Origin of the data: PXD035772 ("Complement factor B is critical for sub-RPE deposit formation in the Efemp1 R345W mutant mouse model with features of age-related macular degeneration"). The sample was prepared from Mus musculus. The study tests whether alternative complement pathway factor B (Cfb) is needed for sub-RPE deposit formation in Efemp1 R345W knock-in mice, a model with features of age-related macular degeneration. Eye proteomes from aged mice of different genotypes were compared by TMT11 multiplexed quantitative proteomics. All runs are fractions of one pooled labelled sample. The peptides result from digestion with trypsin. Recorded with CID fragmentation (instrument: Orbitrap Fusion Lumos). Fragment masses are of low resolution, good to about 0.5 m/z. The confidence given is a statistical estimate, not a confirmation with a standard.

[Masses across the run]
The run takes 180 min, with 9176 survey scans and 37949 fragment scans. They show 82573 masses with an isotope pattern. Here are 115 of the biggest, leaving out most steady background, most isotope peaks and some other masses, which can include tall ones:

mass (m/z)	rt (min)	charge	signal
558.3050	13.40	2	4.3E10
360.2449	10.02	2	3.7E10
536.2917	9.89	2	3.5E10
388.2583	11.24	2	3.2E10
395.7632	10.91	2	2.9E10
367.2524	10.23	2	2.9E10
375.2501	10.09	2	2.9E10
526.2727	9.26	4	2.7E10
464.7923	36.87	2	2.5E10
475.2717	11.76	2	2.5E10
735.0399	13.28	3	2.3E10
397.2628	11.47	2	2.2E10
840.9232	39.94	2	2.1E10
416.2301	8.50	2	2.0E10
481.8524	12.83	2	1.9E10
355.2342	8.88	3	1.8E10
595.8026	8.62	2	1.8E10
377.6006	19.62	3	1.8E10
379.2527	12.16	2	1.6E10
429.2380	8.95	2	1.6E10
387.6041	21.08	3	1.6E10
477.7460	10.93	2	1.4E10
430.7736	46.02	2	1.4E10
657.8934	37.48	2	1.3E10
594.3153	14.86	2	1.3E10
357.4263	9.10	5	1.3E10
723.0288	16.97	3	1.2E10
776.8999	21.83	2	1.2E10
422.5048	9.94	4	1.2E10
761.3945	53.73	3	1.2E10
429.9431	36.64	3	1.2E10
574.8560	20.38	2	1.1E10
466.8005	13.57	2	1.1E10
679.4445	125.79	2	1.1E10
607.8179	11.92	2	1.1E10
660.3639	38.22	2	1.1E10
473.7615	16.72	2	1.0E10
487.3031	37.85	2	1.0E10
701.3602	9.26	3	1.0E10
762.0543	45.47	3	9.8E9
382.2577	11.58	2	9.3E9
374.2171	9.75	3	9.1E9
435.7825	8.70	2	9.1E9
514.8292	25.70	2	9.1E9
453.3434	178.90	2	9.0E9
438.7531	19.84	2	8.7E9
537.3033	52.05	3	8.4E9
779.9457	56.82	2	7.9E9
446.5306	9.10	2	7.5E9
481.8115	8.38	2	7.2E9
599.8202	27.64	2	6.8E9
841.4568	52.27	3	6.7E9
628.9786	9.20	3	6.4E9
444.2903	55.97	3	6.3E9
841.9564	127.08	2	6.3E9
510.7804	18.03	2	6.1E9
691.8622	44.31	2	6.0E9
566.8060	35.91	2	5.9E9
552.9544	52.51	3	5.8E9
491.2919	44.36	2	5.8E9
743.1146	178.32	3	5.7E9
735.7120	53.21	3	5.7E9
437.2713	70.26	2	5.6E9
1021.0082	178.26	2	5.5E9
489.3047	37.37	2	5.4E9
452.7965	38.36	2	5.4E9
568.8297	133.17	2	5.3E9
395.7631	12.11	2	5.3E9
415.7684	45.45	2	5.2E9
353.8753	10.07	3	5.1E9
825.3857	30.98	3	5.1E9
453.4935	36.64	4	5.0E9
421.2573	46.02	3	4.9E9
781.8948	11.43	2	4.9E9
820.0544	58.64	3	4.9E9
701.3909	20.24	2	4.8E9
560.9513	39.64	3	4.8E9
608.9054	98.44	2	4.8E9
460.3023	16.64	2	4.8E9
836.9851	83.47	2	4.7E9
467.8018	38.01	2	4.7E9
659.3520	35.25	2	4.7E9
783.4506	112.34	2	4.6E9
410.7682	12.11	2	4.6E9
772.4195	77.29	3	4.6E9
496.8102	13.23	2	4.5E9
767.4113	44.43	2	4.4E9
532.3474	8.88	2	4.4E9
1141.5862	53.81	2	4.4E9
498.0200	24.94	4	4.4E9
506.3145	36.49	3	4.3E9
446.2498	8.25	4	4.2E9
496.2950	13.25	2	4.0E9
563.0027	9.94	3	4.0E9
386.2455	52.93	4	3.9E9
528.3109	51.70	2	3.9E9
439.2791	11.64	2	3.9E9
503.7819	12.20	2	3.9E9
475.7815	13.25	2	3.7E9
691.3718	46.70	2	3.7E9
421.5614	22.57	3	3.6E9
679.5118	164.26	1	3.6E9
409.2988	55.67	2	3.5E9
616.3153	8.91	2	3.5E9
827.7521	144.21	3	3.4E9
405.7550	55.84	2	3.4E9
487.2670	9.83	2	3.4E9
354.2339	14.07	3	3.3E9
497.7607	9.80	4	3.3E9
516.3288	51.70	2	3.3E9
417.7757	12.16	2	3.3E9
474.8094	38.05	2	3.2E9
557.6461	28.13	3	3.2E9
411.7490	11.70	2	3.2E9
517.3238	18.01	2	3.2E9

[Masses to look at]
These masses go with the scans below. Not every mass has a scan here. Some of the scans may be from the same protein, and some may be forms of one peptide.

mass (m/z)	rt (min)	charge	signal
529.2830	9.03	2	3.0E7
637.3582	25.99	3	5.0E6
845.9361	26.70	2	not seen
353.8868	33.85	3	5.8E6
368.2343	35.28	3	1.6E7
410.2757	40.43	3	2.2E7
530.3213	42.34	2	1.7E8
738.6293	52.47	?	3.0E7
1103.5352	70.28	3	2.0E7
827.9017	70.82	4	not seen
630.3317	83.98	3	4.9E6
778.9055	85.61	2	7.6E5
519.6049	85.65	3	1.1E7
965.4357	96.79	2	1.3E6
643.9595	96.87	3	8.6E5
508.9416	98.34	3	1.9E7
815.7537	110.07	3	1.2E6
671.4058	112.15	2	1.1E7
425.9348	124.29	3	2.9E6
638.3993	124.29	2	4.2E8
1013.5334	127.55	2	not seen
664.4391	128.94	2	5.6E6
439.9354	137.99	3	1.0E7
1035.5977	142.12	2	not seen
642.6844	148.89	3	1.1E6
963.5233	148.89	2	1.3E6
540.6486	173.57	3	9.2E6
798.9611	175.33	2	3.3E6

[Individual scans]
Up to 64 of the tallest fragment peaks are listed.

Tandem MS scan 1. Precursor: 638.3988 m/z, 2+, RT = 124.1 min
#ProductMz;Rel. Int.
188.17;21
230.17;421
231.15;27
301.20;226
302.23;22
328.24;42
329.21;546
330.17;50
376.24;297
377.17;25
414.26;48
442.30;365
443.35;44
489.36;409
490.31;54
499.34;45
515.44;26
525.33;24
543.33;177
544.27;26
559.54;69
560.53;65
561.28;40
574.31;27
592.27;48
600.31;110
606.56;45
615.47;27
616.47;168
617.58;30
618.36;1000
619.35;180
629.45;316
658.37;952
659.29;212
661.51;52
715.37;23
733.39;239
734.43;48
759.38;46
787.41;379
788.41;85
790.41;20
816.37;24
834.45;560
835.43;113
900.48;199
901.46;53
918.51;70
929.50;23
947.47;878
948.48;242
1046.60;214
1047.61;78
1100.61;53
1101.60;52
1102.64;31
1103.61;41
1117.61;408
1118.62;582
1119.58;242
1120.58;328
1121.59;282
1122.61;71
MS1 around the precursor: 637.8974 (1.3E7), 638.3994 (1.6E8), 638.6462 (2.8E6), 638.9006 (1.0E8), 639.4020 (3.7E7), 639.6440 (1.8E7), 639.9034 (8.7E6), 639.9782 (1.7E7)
Best match: [+229.1629]-VLTDELK[+229.1629] (prob. 0.99)
Labelled peaks: 301.20 is a1, 329.21 is b1, 376.24 is y1, 377.17 is y1 isotope, 414.26 is a2, 442.30 is b2, 443.35 is b2 isotope, 489.36 is y2, 490.31 is y2 isotope, 515.44 is a3, 525.33 is b3-H2O, 543.33 is b3, 544.27 is b3 isotope, 600.31 is y3-H2O, 618.36 is y3, 619.35 is y3 isotope, 629.45 is precursor-H2O++, 658.37 is b4, 659.29 is b4 isotope, 715.37 is y4-H2O, 733.39 is y4, 734.43 is y4 isotope, 759.38 is a5, 787.41 is b5, 788.41 is b5 isotope, 816.37 is y5-H2O, 834.45 is y5, 835.43 is y5 isotope, 900.48 is b6, 901.46 is b6 isotope, 929.50 is y6-H2O, 947.47 is y6, 948.48 is y6 isotope

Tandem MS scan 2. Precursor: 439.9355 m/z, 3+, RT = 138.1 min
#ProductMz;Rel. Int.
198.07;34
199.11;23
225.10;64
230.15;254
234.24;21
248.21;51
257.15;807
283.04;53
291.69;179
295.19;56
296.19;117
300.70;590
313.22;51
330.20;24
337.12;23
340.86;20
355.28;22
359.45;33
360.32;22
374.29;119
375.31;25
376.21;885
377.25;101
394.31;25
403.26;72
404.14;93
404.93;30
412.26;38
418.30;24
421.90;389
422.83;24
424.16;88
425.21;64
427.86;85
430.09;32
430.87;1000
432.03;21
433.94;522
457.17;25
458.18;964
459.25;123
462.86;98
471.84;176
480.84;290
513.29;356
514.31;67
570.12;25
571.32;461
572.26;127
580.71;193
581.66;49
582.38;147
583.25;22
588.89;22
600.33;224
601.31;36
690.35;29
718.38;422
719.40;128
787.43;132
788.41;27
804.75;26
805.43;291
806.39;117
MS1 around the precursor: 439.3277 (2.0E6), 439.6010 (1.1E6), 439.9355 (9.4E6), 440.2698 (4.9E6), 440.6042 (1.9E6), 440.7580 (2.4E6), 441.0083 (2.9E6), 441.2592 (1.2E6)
Best match: [+229.1629]-LDLFSHK[+229.1629] (prob. 0.99)
Labelled peaks: 257.15 is y2++, 300.70 is y3++, 374.29 is y4++, 376.21 is y1, 377.25 is y1 isotope, 403.26 is b5++, 430.87 is y5++, 433.94 is precursor-H2O+++, 458.18 is b2, 459.25 is b2 isotope, 462.86 is b6-H2O++, 471.84 is b6++, 513.29 is y2, 514.31 is y2 isotope, 571.32 is b3, 572.26 is b3 isotope, 582.38 is y3-H2O, 600.33 is y3, 601.31 is y3 isotope, 718.38 is b4, 719.40 is b4 isotope, 787.43 is b5-H2O, 788.41 is b5-H2O isotope, 805.43 is b5, 806.39 is b5 isotope

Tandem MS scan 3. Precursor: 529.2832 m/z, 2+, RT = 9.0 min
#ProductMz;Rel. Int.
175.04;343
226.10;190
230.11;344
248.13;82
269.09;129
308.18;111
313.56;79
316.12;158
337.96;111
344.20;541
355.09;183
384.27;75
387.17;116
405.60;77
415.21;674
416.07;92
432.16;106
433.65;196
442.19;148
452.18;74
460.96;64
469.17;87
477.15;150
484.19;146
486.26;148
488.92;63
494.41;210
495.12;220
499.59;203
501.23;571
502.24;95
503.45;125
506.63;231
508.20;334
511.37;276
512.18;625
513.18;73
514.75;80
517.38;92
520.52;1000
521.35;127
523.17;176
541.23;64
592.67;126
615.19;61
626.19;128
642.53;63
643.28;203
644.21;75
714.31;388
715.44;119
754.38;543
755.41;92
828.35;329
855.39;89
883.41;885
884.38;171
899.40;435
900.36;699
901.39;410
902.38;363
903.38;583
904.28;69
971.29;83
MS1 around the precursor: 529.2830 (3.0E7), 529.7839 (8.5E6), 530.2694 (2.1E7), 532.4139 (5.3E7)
Best match: [+229.1629]-NANPQER (prob. 0.90)
Labelled peaks: 175.04 is y1, 316.12 is a1, 344.20 is b1, 387.17 is a2, 415.21 is b2, 416.07 is b2 isotope, 432.16 is y3, 501.23 is a3, 512.18 is b3-NH3 or y4-NH3, 520.52 is precursor-H2O++, 626.19 is b4 or y5-NH3, 643.28 is y5, 644.21 is y5 isotope, 714.31 is y6, 715.44 is y6 isotope, 754.38 is b5, 755.41 is b5 isotope, 855.39 is a6, 883.41 is b6, 884.38 is b6 isotope

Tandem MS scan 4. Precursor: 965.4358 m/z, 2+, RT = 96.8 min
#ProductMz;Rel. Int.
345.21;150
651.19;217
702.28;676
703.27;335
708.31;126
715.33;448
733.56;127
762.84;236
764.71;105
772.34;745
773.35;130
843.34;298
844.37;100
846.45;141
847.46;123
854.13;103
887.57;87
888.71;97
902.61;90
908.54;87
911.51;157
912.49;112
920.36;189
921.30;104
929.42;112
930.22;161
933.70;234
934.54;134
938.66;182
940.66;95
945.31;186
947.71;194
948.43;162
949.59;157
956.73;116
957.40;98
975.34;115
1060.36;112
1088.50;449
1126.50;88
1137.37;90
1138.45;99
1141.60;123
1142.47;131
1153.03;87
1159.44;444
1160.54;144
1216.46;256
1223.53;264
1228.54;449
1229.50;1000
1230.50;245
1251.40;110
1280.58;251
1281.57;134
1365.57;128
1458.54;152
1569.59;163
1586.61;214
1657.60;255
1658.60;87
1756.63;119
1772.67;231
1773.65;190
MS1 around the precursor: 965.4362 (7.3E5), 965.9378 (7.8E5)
Best match: [+229.1629]-DQGGDSGMC[+57.0215]LNYEVR (prob. 0.90)
Labelled peaks: 345.21 is b1, 702.28 is b5, 703.27 is b5 isotope, 772.34 is b6-NH3, 773.35 is b6-NH3 isotope, 846.45 is b7, 956.73 is precursor-H2O++, 1137.37 is b9, 1141.60 is y9, 1228.54 is y10

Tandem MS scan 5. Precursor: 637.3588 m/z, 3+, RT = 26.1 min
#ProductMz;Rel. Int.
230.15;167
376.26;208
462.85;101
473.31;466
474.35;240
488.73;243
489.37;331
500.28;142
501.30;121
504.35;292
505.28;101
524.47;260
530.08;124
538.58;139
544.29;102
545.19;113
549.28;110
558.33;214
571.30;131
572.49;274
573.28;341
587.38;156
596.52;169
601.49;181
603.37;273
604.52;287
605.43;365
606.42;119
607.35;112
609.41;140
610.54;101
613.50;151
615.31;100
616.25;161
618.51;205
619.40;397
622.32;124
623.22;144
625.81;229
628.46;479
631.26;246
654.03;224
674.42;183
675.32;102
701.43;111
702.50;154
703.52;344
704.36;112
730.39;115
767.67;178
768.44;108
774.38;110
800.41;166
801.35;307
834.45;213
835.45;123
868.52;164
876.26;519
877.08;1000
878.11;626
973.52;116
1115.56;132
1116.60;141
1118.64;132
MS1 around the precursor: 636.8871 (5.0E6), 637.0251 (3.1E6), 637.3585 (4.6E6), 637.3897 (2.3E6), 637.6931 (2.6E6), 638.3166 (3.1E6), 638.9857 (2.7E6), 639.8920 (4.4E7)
Best match: [+229.1629]-GRQHGPNVC[+57.0215]AVQK[+229.1629] selected as M+1 (prob. 0.99)
Labelled peaks: 376.26 is y1, 488.73 is b7++, 504.35 is y2, 505.28 is y2 isotope, 524.47 is y7++, 538.58 is b8++, 571.30 is b3, 573.28 is y8++, 601.49 is y9++, 603.37 is y3, 609.41 is b9-H2O++, 618.51 is b9++, 631.26 is precursor-H2O+++, 654.03 is b10++, 674.42 is y4, 675.32 is y4 isotope, 703.52 is b11++, 767.67 is b12++, 834.45 is y5, 835.45 is y5 isotope

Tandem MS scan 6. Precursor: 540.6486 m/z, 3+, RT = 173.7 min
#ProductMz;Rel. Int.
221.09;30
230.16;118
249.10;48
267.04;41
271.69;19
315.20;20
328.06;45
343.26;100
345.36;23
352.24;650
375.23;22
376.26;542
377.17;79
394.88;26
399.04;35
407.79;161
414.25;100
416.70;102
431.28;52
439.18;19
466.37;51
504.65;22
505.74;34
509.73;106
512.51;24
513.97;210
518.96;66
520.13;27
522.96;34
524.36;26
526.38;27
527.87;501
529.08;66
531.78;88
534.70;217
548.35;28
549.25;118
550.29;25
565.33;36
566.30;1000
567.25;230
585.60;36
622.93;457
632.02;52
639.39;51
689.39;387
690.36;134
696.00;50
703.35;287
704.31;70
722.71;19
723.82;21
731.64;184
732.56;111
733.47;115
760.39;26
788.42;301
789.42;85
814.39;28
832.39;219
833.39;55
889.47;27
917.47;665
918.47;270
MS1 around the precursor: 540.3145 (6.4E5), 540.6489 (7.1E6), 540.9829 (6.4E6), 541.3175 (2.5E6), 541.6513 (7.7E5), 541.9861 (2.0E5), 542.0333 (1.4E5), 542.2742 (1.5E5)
Best match: [+229.1629]-LAQFVEHW[+3.9949]K[+229.1629] (prob. 0.90)
Labelled peaks: 315.20 is a1, 343.26 is b1, 345.36 is b4++, 352.24 is y3++, 376.26 is y1, 377.17 is y1 isotope, 394.88 is b5++, 407.79 is y4-H2O++, 414.25 is b2, 416.70 is y4++, 466.37 is y5++, 524.36 is b3-H2O, 527.87 is b7++, 534.70 is precursor-H2O+++, 549.25 is y2-NH3, 550.29 is y2-NH3 isotope, 566.30 is y2, 567.25 is y2 isotope, 622.93 is b8++, 639.39 is y8++, 689.39 is b4, 690.36 is b4 isotope, 703.35 is y3, 704.31 is y3 isotope, 788.42 is b5, 789.42 is b5 isotope, 814.39 is y4-H2O, 832.39 is y4, 833.39 is y4 isotope, 917.47 is b6, 918.47 is b6 isotope

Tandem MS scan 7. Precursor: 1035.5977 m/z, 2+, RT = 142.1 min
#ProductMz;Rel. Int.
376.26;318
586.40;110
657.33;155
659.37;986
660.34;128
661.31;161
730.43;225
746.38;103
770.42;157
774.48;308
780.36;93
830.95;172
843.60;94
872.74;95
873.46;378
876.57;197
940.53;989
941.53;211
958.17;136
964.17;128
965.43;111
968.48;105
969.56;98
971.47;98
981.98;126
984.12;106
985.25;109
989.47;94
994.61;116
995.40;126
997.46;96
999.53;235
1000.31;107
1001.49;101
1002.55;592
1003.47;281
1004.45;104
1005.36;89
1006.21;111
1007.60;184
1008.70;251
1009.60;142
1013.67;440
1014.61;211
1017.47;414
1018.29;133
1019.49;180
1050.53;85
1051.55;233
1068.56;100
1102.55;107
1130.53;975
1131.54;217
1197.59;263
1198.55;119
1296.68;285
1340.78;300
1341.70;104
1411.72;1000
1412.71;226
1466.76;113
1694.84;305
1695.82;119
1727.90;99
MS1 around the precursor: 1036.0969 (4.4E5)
Best match: [+229.1629]-ISSSGIVEQPLAPADK[+229.1629] (prob. 0.99)
Labelled peaks: 376.26 is y1, 586.40 is b4-H2O, 659.37 is y4, 660.34 is y4 isotope, 661.31 is b5, 730.43 is y5, 746.38 is a6, 774.48 is b6, 843.60 is y6, 873.46 is b7, 940.53 is y7, 941.53 is y7 isotope, 1002.55 is b8, 1003.47 is b8 isotope, 1051.55 is y8-NH3, 1068.56 is y8, 1102.55 is a9, 1130.53 is b9, 1131.54 is b9 isotope, 1197.59 is y9, 1198.55 is y9 isotope, 1296.68 is y10, 1340.78 is b11, 1341.70 is b11 isotope, 1411.72 is b12, 1412.71 is b12 isotope, 1466.76 is y12, 1694.84 is b15, 1695.82 is b15 isotope, 1727.90 is y15

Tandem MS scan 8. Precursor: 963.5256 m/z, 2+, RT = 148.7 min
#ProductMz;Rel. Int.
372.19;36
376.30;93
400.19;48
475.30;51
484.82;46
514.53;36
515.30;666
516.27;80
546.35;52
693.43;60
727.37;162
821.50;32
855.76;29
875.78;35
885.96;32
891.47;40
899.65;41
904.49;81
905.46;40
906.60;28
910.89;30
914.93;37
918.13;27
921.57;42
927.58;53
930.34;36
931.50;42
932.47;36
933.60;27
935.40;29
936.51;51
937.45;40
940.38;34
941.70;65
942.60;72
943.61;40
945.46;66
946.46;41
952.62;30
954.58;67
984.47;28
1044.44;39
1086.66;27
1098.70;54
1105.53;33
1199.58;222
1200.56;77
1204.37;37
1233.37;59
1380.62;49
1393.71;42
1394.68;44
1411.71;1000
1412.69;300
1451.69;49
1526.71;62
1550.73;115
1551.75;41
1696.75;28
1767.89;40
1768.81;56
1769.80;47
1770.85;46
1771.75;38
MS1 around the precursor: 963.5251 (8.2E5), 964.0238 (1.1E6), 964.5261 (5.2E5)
Best match: [+229.1629]-GLDPDTNYQFAVK[+229.1629] (prob. 0.99)
Labelled peaks: 372.19 is a2, 376.30 is y1, 400.19 is b2, 475.30 is y2, 515.30 is b3, 516.27 is b3 isotope, 546.35 is y3, 693.43 is y4, 727.37 is b5, 821.50 is y5, 954.58 is precursor-H2O++, 984.47 is y6, 1098.70 is y7, 1105.53 is b8, 1199.58 is y8, 1200.56 is y8 isotope, 1380.62 is b10, 1393.71 is y10-H2O, 1394.68 is y10-NH3, 1411.71 is y10, 1412.69 is y10 isotope, 1451.69 is b11, 1526.71 is y11, 1550.73 is b12, 1551.75 is b12 isotope

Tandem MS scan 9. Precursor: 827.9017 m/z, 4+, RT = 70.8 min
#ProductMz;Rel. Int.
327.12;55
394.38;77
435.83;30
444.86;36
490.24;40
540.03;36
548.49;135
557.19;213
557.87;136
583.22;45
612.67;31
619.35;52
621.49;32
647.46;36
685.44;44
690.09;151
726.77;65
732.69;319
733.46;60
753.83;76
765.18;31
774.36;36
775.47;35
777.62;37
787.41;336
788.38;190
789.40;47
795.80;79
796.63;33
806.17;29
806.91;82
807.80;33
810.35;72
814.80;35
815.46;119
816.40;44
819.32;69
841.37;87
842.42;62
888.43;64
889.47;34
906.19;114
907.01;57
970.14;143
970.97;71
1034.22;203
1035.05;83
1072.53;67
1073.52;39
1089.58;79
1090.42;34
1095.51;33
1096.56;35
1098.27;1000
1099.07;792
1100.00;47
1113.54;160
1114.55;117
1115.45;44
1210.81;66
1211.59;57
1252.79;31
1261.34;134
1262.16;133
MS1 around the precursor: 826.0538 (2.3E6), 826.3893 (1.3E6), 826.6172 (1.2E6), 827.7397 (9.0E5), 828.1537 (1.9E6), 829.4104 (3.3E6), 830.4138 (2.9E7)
Best match: [+229.1629]-MQVDQEEPHTEEQQQQPQTPAENK[+229.1629] selected as M+1 (prob. 0.55); alternatively [+229.1629]-MQ[+0.9840]VDQEEPHTEEQQQQPQTPAENK[+229.1629] (prob. 0.15); alternatively [+229.1629]-MQVDQ[+0.9840]EEPHTEEQQQQPQTPAENK[+229.1629] (prob. 0.10); alternatively none of these (prob. 0.20)
Labelled peaks, assuming the first: 490.24 is y2, 557.19 is y8++, 619.35 is y3, 690.09 is y4, 787.41 is y5, 788.38 is y5 isotope, 888.43 is y6, 889.47 is y6 isotope, 906.19 is b13++, 970.14 is b14++, 1034.22 is b15++, 1072.53 is b7-NH3, 1073.52 is b7-NH3 isotope, 1095.51 is y8-H2O, 1096.56 is y8-NH3, 1098.27 is b16++, 1113.54 is y8, 1114.55 is y8 isotope, 1261.34 is b19++

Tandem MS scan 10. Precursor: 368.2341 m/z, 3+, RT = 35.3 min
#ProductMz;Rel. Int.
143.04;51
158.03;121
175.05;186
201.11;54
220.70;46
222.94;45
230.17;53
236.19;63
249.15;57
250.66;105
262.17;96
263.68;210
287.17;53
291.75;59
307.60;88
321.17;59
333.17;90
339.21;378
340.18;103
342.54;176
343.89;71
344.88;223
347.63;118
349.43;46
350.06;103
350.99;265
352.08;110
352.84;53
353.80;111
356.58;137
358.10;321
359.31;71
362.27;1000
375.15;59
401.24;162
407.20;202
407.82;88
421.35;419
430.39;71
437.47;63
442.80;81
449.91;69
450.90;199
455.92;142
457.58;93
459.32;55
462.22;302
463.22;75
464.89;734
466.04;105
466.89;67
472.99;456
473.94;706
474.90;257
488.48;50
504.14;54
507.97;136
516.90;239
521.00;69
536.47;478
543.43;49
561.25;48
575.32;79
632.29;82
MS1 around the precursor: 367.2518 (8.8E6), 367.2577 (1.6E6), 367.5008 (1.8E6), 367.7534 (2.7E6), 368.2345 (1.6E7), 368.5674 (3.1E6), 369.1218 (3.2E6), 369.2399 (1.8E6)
Best match: [+229.1629]-TQRLLSR (prob. 0.35); alternatively [+229.1629]-GIATRLSR (prob. 0.30); alternatively none of these (prob. 0.35)
The evidence is split between these peptides.
Labelled peaks, assuming the first: 175.05 is y1, 262.17 is y2, 362.27 is precursor-H2O+++, 375.15 is y3, 421.35 is b5++, 455.92 is b6-H2O++, 459.32 is b2, 464.89 is b6++

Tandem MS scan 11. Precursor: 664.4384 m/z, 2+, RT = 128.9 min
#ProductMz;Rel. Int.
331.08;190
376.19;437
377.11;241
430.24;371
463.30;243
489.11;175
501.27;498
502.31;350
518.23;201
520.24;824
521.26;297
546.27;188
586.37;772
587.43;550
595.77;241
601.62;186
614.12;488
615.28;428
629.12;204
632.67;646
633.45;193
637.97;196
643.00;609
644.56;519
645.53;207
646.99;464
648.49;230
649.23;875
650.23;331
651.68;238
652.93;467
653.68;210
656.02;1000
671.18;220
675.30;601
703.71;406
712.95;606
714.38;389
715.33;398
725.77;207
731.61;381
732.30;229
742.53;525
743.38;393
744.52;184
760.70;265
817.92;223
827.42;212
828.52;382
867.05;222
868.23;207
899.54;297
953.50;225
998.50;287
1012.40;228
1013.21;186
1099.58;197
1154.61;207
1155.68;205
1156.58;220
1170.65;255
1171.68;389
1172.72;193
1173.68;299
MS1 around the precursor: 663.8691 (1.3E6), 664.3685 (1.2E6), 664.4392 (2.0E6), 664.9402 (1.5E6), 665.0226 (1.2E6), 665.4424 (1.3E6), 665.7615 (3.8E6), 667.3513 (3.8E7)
Best match: [+229.1629]-TVALGAPLK[+229.1629] (prob. 0.99)
Labelled peaks: 331.08 is b1, 376.19 is y1, 430.24 is b2, 501.27 is b3, 586.37 is y3, 714.38 is y5, 742.53 is b6, 827.42 is y6

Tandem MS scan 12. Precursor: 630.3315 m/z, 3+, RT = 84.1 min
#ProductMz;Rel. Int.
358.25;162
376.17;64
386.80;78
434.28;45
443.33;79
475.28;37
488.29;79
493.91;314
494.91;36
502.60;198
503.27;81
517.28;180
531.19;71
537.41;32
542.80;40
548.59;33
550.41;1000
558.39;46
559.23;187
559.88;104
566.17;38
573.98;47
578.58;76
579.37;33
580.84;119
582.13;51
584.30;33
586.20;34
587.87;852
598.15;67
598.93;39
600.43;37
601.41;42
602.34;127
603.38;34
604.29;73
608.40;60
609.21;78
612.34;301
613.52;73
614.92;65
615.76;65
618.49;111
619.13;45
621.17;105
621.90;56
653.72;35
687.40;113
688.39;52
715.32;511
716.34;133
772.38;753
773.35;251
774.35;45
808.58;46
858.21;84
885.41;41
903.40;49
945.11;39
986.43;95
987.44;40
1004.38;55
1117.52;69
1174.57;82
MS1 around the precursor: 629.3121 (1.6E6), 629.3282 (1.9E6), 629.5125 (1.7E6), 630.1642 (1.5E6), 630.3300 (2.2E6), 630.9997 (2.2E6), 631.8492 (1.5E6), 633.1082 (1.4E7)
Best match: [+229.1629]-EQTVSETLGPSGEAVR (prob. 0.99)
Labelled peaks: 358.25 is y7++, 386.80 is y8++, 443.33 is y9++, 493.91 is y10++, 531.19 is y5, 550.41 is b8-H2O++, 558.39 is y11++, 559.23 is b8++, 587.87 is b9++, 618.49 is y6, 687.40 is b4, 688.39 is b4 isotope, 715.32 is y7, 716.34 is y7 isotope, 772.38 is y8, 773.35 is y8 isotope, 858.21 is b15++, 903.40 is b6, 986.43 is y10 or b7-H2O, 1004.38 is b7, 1117.52 is b8, 1174.57 is b9

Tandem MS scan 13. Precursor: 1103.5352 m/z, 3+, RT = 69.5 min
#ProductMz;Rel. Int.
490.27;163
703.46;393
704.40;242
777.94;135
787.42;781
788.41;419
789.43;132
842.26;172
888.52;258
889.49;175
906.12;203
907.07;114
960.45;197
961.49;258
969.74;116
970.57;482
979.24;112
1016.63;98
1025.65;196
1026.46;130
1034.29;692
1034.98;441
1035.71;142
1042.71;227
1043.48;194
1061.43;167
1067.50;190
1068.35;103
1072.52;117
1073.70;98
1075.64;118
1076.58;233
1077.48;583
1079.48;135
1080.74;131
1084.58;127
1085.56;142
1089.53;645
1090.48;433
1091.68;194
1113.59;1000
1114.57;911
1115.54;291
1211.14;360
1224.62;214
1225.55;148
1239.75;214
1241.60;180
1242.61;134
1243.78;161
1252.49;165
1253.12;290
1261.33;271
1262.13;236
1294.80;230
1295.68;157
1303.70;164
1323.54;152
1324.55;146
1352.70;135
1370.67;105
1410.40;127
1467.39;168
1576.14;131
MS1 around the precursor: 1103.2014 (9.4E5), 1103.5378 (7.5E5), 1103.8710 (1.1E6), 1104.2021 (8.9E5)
Best match: [+229.1629]-MQVDQEEPHTEEQQQQPQTPAENK[+229.1629] selected as M+1 (prob. 0.35); alternatively [+229.1629]-MQVDQ[+0.9840]EEPHTEEQQQQPQTPAENK[+229.1629] (prob. 0.25); alternatively [+229.1629]-MQ[+0.9840]VDQEEPHTEEQQQQPQTPAENK[+229.1629] (prob. 0.05); alternatively none of these (prob. 0.35)
Labelled peaks, assuming the first: 490.27 is y2, 703.46 is b4, 787.42 is y5, 788.41 is y5 isotope, 888.52 is y6, 889.49 is y6 isotope, 906.12 is b13++, 960.45 is b6, 1016.63 is y7, 1034.29 is b15++, 1072.52 is b7-NH3, 1073.70 is b7-NH3 isotope, 1089.53 is b7, 1090.48 is b7 isotope, 1113.59 is y8, 1224.62 is y9-NH3, 1225.55 is y9-NH3 isotope, 1241.60 is y9, 1242.61 is y9 isotope, 1261.33 is b19++, 1323.54 is b9, 1324.55 is b9 isotope, 1352.70 is y10-NH3, 1410.40 is y22++

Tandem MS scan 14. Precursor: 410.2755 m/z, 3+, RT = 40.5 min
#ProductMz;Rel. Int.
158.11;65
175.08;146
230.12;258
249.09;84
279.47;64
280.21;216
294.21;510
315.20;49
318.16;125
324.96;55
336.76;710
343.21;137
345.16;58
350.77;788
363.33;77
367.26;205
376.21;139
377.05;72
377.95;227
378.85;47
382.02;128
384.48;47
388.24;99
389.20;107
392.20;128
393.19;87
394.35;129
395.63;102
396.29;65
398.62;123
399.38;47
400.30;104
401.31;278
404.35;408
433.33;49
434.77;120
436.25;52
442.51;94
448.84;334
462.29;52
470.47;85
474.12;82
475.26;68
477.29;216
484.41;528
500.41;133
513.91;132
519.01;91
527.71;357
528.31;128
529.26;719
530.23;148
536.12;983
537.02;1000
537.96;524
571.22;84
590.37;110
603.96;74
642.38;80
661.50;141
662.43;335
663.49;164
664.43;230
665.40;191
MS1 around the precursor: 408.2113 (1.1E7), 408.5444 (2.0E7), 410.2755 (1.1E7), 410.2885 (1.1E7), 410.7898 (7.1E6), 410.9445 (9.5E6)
Best match: [+229.1629]-K[+229.1629]IPVASR (prob. 0.98)
Labelled peaks: 175.08 is y1, 294.21 is b1++, 315.20 is y3-H2O, 350.77 is b2++, 404.35 is precursor-H2O+++, 448.84 is b4++, 484.41 is b5++, 527.71 is b6++, 529.26 is y5, 530.23 is y5 isotope, 642.38 is y6

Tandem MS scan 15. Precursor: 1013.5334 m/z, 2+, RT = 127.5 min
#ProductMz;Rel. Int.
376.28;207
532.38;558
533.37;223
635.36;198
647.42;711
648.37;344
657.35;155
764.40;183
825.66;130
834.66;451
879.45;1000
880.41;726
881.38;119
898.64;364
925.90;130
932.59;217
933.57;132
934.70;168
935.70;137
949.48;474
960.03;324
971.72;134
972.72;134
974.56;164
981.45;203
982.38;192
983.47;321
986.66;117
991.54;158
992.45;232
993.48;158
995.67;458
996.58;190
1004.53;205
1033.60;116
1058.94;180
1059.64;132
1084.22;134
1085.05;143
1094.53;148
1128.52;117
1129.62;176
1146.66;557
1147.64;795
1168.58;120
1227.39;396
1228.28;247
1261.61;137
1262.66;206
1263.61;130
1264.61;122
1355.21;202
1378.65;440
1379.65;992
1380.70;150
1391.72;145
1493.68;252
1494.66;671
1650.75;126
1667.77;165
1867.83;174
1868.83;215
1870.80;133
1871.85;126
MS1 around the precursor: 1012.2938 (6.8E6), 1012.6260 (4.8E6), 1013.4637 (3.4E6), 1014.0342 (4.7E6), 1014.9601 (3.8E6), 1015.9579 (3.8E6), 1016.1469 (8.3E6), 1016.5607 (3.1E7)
Best match: [+229.1629]-EFEEDLTGIDDRK[+229.1629] selected as M+1 (prob. 0.99)
Labelled peaks: 376.28 is y1, 532.38 is y2, 533.37 is y2 isotope, 635.36 is b3, 647.42 is y3, 648.37 is y3 isotope, 764.40 is b4, 879.45 is b5, 880.41 is b5 isotope, 932.59 is y6, 933.57 is y6 isotope, 974.56 is b6-H2O, 992.45 is b6, 993.48 is b6 isotope, 1033.60 is y7, 1129.62 is y8-NH3, 1146.66 is y8, 1261.61 is y9, 1378.65 is b10, 1493.68 is b11

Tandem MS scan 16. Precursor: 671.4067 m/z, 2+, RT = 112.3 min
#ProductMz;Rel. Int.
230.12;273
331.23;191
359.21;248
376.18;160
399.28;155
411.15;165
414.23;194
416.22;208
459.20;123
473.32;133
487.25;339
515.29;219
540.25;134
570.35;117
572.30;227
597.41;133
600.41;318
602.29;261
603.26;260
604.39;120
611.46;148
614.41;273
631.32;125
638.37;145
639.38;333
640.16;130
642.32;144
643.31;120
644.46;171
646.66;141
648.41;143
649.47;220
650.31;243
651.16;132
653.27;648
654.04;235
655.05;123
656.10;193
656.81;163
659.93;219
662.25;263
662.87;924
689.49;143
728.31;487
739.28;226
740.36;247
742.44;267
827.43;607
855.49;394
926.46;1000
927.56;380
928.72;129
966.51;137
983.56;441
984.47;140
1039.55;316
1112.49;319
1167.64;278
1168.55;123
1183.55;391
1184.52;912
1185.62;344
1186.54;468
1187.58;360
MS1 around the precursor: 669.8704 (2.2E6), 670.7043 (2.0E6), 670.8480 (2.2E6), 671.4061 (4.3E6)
Best match: [+229.1629]-EQLQVVLQR (prob. 0.99)
Labelled peaks: 331.23 is a1, 359.21 is b1, 416.22 is y3, 459.20 is a2, 487.25 is b2, 515.29 is y4, 572.30 is a3, 600.41 is b3, 614.41 is y5, 662.25 is precursor-H2O++, 728.31 is b4, 742.44 is y6, 827.43 is b5, 855.49 is y7, 926.46 is b6, 927.56 is b6 isotope, 966.51 is y8-NH3, 983.56 is y8, 984.47 is y8 isotope, 1039.55 is b7, 1167.64 is b8, 1168.55 is b8 isotope

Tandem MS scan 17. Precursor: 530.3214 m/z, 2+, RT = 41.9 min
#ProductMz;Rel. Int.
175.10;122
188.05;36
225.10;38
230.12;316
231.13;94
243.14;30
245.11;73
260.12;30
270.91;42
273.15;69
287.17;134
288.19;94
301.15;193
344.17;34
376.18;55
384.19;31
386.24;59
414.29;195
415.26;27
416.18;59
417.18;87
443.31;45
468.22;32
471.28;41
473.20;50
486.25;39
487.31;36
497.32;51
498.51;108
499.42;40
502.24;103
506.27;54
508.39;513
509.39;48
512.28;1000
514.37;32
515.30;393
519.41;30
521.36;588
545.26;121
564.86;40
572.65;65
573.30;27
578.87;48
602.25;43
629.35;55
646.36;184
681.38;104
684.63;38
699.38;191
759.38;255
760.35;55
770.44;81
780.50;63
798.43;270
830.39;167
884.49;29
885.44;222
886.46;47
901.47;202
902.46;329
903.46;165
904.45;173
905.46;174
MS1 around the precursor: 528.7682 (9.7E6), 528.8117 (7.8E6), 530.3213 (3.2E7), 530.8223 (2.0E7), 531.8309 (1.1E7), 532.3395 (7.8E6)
Best match: [+229.1629]-ALTELQR (prob. 0.45); alternatively none of these (prob. 0.55)
Labelled peaks: 175.10 is y1, 301.15 is b1, 386.24 is a2, 414.29 is b2, 415.26 is b2 isotope, 416.18 is y3, 497.32 is b3-H2O, 515.30 is b3, 521.36 is precursor-H2O++, 545.26 is y4, 629.35 is y5-NH3, 646.36 is y5, 759.38 is y6, 760.35 is y6 isotope, 885.44 is b6, 886.46 is b6 isotope

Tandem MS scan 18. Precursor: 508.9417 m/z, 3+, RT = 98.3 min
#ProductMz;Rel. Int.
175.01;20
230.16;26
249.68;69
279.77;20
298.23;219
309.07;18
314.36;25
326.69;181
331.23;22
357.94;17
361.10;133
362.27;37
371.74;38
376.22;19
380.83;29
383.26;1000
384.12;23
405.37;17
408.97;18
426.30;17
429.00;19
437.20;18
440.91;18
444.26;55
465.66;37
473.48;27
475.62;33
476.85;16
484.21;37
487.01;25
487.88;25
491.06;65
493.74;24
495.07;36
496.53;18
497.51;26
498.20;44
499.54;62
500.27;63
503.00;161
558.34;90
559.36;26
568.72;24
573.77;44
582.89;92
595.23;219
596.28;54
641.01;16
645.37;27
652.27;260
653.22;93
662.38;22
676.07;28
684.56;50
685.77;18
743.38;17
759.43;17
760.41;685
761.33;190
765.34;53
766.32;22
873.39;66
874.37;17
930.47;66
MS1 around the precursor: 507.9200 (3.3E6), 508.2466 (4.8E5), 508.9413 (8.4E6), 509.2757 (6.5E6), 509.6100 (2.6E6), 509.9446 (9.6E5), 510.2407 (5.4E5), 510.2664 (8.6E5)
Best match: [+229.1629]-TLNSDLGPHWR (prob. 0.99)
Labelled peaks: 175.01 is y1, 298.23 is y4++, 326.69 is y5++, 331.23 is b1, 361.10 is y2, 362.27 is y2 isotope, 380.83 is b5++, 383.26 is y6++, 444.26 is b2, 465.66 is b7++, 484.21 is y8++, 498.20 is y3, 503.00 is precursor-H2O+++, 558.34 is b3, 559.36 is b3 isotope, 582.89 is b9++, 595.23 is y4, 596.28 is y4 isotope, 645.37 is b4, 652.27 is y5, 653.22 is y5 isotope, 760.41 is b5, 761.33 is b5 isotope, 765.34 is y6, 766.32 is y6 isotope, 873.39 is b6, 874.37 is b6 isotope, 930.47 is b7

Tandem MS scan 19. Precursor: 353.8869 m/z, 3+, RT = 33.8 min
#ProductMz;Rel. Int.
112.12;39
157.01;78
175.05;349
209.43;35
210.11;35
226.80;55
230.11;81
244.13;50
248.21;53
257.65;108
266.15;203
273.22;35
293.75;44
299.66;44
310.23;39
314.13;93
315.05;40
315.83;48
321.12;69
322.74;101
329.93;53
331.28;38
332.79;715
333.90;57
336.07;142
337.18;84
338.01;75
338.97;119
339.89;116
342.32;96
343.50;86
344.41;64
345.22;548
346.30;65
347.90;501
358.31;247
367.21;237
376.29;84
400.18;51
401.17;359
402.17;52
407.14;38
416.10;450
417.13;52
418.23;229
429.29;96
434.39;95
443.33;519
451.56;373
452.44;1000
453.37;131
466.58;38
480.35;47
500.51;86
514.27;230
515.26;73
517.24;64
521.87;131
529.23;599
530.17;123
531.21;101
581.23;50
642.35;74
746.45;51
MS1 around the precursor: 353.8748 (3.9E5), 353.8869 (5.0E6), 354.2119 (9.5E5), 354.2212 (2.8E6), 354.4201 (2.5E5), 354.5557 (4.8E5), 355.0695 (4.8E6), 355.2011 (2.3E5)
Best match: [+229.1629]-DALLSRR (prob. 0.99)
Labelled peaks: 175.05 is y1, 266.15 is y4++, 322.74 is y5++, 331.28 is y2, 345.22 is b1, 347.90 is precursor-H2O+++, 358.31 is y6++, 400.18 is y3-H2O, 416.10 is b2, 417.13 is b2 isotope, 418.23 is y3, 434.39 is b6-H2O++, 443.33 is b6++, 514.27 is y4-NH3, 515.26 is y4-NH3 isotope, 529.23 is b3, 530.17 is b3 isotope, 642.35 is b4

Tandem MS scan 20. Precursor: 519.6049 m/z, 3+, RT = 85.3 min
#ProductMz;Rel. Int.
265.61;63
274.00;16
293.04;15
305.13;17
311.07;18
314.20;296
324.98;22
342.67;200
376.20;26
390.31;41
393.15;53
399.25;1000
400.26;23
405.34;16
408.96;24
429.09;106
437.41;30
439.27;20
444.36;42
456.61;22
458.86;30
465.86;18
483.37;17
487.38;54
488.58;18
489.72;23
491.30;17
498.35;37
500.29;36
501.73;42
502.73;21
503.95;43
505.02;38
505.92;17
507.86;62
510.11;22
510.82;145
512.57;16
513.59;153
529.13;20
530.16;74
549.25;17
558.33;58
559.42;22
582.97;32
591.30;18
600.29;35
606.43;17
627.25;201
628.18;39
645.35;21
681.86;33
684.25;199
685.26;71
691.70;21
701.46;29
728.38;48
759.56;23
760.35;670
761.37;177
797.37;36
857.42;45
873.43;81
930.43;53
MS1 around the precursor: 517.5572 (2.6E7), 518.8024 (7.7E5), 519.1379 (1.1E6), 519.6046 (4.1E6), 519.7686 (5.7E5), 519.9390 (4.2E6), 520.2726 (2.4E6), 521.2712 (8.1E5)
Against scan 18, this peptide measures about 31.99 Da heavier. The peaks in common include that scan's b2, b3, b4, b5, b6, b7 and b9++. Moved by the same mass, divided by the ion's charge: scan 18's y2 to 393.15, y3 to 530.16, y4 to 627.25, y4++ to 314.20, y5 to 684.25.
Best match: [+229.1629]-TLNSDLGPHW[+31.9898]R (prob. 0.90)
Labelled peaks: 265.61 is y3++, 314.20 is y4++, 342.67 is y5++, 393.15 is y2, 399.25 is y6++, 444.36 is b2, 500.29 is y8++, 513.59 is precursor-H2O+++, 530.16 is y3, 558.33 is b3, 559.42 is b3 isotope, 582.97 is b9++, 627.25 is y4, 628.18 is y4 isotope, 645.35 is b4, 684.25 is y5, 685.26 is y5 isotope, 760.35 is b5, 761.37 is b5 isotope, 797.37 is y6, 873.43 is b6, 930.43 is b7

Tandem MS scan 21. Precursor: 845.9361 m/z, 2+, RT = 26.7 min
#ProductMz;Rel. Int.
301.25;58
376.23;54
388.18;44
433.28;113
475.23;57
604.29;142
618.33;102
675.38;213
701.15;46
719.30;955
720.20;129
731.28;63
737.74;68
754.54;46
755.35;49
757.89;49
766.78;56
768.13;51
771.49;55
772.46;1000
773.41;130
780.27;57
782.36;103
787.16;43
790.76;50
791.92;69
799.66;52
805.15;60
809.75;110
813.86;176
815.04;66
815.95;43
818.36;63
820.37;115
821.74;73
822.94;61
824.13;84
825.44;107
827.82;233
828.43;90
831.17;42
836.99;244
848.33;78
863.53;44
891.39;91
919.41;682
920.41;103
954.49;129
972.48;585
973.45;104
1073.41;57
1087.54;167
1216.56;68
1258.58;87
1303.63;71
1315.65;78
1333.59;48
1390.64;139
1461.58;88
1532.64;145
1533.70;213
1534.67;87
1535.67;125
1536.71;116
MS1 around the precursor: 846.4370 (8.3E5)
Best match: [+229.1629]-ASSEDEAPGGQGK[+229.1629] (prob. 0.99)
Labelled peaks: 301.25 is b1, 376.23 is y1, 388.18 is b2, 433.28 is y2, 475.23 is b3, 604.29 is b4, 618.33 is y4, 675.38 is y5, 719.30 is b5, 720.20 is b5 isotope, 755.35 is y6-NH3, 772.46 is y6, 773.41 is y6 isotope, 820.37 is a6, 825.44 is y7-H2O, 836.99 is precursor-H2O++, 848.33 is b6, 891.39 is a7, 919.41 is b7, 920.41 is b7 isotope, 954.49 is y8-H2O, 972.48 is y8, 973.45 is y8 isotope, 1073.41 is b9, 1087.54 is y9, 1216.56 is y10, 1258.58 is b11, 1303.63 is y11, 1315.65 is b12, 1390.64 is y12

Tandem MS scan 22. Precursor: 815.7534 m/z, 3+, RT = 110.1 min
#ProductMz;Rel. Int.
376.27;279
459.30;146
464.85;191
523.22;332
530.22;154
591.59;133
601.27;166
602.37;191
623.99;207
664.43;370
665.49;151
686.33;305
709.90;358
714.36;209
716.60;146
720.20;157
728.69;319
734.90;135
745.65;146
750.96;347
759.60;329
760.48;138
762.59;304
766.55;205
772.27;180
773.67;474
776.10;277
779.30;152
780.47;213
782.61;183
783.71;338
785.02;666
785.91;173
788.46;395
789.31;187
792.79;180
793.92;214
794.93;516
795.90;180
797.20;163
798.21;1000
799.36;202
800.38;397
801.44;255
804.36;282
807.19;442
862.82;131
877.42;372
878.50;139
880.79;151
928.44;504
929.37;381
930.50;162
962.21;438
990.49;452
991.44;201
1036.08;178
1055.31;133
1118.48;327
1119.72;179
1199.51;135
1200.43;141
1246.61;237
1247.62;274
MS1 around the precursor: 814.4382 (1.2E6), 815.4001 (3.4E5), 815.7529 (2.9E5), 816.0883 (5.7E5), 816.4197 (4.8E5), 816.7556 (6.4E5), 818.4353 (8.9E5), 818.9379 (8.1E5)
Best match: [+229.1629]-TQAPSYLQQN[+0.9840]GVQNYM[+15.9949]K[+229.1629] (prob. 0.95)
Labelled peaks: 376.27 is y1, 459.30 is b2, 464.85 is y5++, 523.22 is y2, 530.22 is b3, 623.99 is b9++, 664.43 is y9++, 686.33 is y3, 709.90 is b11++, 714.36 is b5, 728.69 is y10++, 759.60 is b12++, 785.02 is y11++, 800.38 is y4, 801.44 is y4 isotope, 877.42 is b6, 878.50 is b6 isotope, 928.44 is y5, 929.37 is y5 isotope, 962.21 is b15++, 990.49 is b7, 991.44 is b7 isotope, 1118.48 is b8, 1199.51 is y8, 1246.61 is b9

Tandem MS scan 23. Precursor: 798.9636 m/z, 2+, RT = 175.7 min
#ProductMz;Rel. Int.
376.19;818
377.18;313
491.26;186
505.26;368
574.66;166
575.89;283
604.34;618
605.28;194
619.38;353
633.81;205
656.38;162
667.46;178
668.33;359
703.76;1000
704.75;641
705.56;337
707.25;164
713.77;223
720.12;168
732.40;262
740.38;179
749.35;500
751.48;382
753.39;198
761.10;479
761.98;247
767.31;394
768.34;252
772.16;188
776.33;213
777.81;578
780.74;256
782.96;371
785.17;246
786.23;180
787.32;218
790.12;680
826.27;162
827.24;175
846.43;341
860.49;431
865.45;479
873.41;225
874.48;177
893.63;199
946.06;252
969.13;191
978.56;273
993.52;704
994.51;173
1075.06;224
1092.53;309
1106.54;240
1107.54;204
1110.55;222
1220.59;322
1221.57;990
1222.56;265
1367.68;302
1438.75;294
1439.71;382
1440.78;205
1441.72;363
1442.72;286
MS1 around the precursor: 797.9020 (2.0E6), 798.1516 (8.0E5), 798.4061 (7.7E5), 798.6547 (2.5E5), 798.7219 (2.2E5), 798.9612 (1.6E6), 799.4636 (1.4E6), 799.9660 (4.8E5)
Best match: [+229.1629]-FQVFNIQDK[+229.1629] (prob. 0.99)
Labelled peaks: 376.19 is y1, 491.26 is y2, 505.26 is b2, 604.34 is b3, 605.28 is b3 isotope, 619.38 is y3, 732.40 is y4, 751.48 is b4, 790.12 is precursor-H2O++, 846.43 is y5, 865.45 is b5, 978.56 is b6, 993.52 is y6, 994.51 is y6 isotope, 1092.53 is y7, 1106.54 is b7, 1107.54 is b7 isotope, 1220.59 is y8, 1221.57 is b8, 1222.56 is b8 isotope

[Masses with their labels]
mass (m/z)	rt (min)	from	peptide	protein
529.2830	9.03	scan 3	[+229.1629]-NANPQER	Scin
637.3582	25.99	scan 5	[+229.1629]-GRQHGPNVC[+57.0215]AVQK[+229.1629] selected as M+1	Tgfbi
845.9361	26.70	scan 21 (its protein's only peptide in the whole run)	[+229.1629]-ASSEDEAPGGQGK[+229.1629]	Rarg (rests on one peptide)
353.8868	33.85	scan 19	[+229.1629]-DALLSRR	Sptan1
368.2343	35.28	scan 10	[+229.1629]-TQRLLSR (only a guess)	-
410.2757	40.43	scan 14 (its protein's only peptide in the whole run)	[+229.1629]-K[+229.1629]IPVASR	Sugp2 (rests on one peptide)
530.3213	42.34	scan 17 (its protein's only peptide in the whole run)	[+229.1629]-ALTELQR (only a guess)	Rnf31, if the peptide is right (rests on one peptide)
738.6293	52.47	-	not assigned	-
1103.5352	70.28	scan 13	[+229.1629]-MQVDQEEPHTEEQQQQPQTPAENK[+229.1629] selected as M+1 (only a guess)	Hspa4, if the peptide is right
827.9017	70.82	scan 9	[+229.1629]-MQVDQEEPHTEEQQQQPQTPAENK[+229.1629] selected as M+1 (uncertain)	Hspa4, if the peptide is right
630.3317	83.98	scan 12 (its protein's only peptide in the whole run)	[+229.1629]-EQTVSETLGPSGEAVR	Fam83h (rests on one peptide)
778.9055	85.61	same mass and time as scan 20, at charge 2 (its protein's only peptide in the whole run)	[+229.1629]-TLNSDLGPHW[+31.9898]R	Coq8a (rests on one peptide)
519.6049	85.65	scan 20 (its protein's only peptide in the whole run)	[+229.1629]-TLNSDLGPHW[+31.9898]R	Coq8a (rests on one peptide)
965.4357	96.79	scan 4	[+229.1629]-DQGGDSGMC[+57.0215]LNYEVR	Muc5ac
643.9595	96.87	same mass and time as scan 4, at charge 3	[+229.1629]-DQGGDSGMC[+57.0215]LNYEVR	Muc5ac
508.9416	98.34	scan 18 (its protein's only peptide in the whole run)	[+229.1629]-TLNSDLGPHWR	Coq8a (rests on one peptide)
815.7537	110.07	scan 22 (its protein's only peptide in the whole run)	[+229.1629]-TQAPSYLQQN[+0.9840]GVQNYM[+15.9949]K[+229.1629]	Cul5 (rests on one peptide)
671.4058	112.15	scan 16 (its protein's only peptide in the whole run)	[+229.1629]-EQLQVVLQR	Trim12a (rests on one peptide)
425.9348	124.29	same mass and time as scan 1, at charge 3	[+229.1629]-VLTDELK[+229.1629]	Tgfbi
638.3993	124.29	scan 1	[+229.1629]-VLTDELK[+229.1629]	Tgfbi
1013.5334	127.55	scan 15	[+229.1629]-EFEEDLTGIDDRK[+229.1629] selected as M+1	Rbp1
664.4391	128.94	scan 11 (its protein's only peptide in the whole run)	[+229.1629]-TVALGAPLK[+229.1629]	Cnnm3 (rests on one peptide)
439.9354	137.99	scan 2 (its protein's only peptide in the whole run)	[+229.1629]-LDLFSHK[+229.1629]	Khdrbs1 (rests on one peptide)
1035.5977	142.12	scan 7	[+229.1629]-ISSSGIVEQPLAPADK[+229.1629]	Tmtc3
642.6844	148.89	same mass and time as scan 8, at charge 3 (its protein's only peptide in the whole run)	[+229.1629]-GLDPDTNYQFAVK[+229.1629]	Egflam (rests on one peptide)
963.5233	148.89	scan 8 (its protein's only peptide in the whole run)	[+229.1629]-GLDPDTNYQFAVK[+229.1629]	Egflam (rests on one peptide)
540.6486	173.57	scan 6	[+229.1629]-LAQFVEHW[+3.9949]K[+229.1629]	Sptan1
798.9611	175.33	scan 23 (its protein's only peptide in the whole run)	[+229.1629]-FQVFNIQDK[+229.1629]	Mab21l4 (rests on one peptide)

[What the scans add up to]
- Scans 1 and 5: 2 peptides of Transforming growth factor-beta-induced protein ig-h3 (Tgfbi, P82198). These scans cover residues 41-53 and 180-186 of its 683 residues.
- Scans 6 and 19: 2 peptides of Spectrin alpha chain, non-erythrocytic 1 (Sptan1, P16546). These scans cover residues 549-555 and 1845-1853 of its 2472 residues.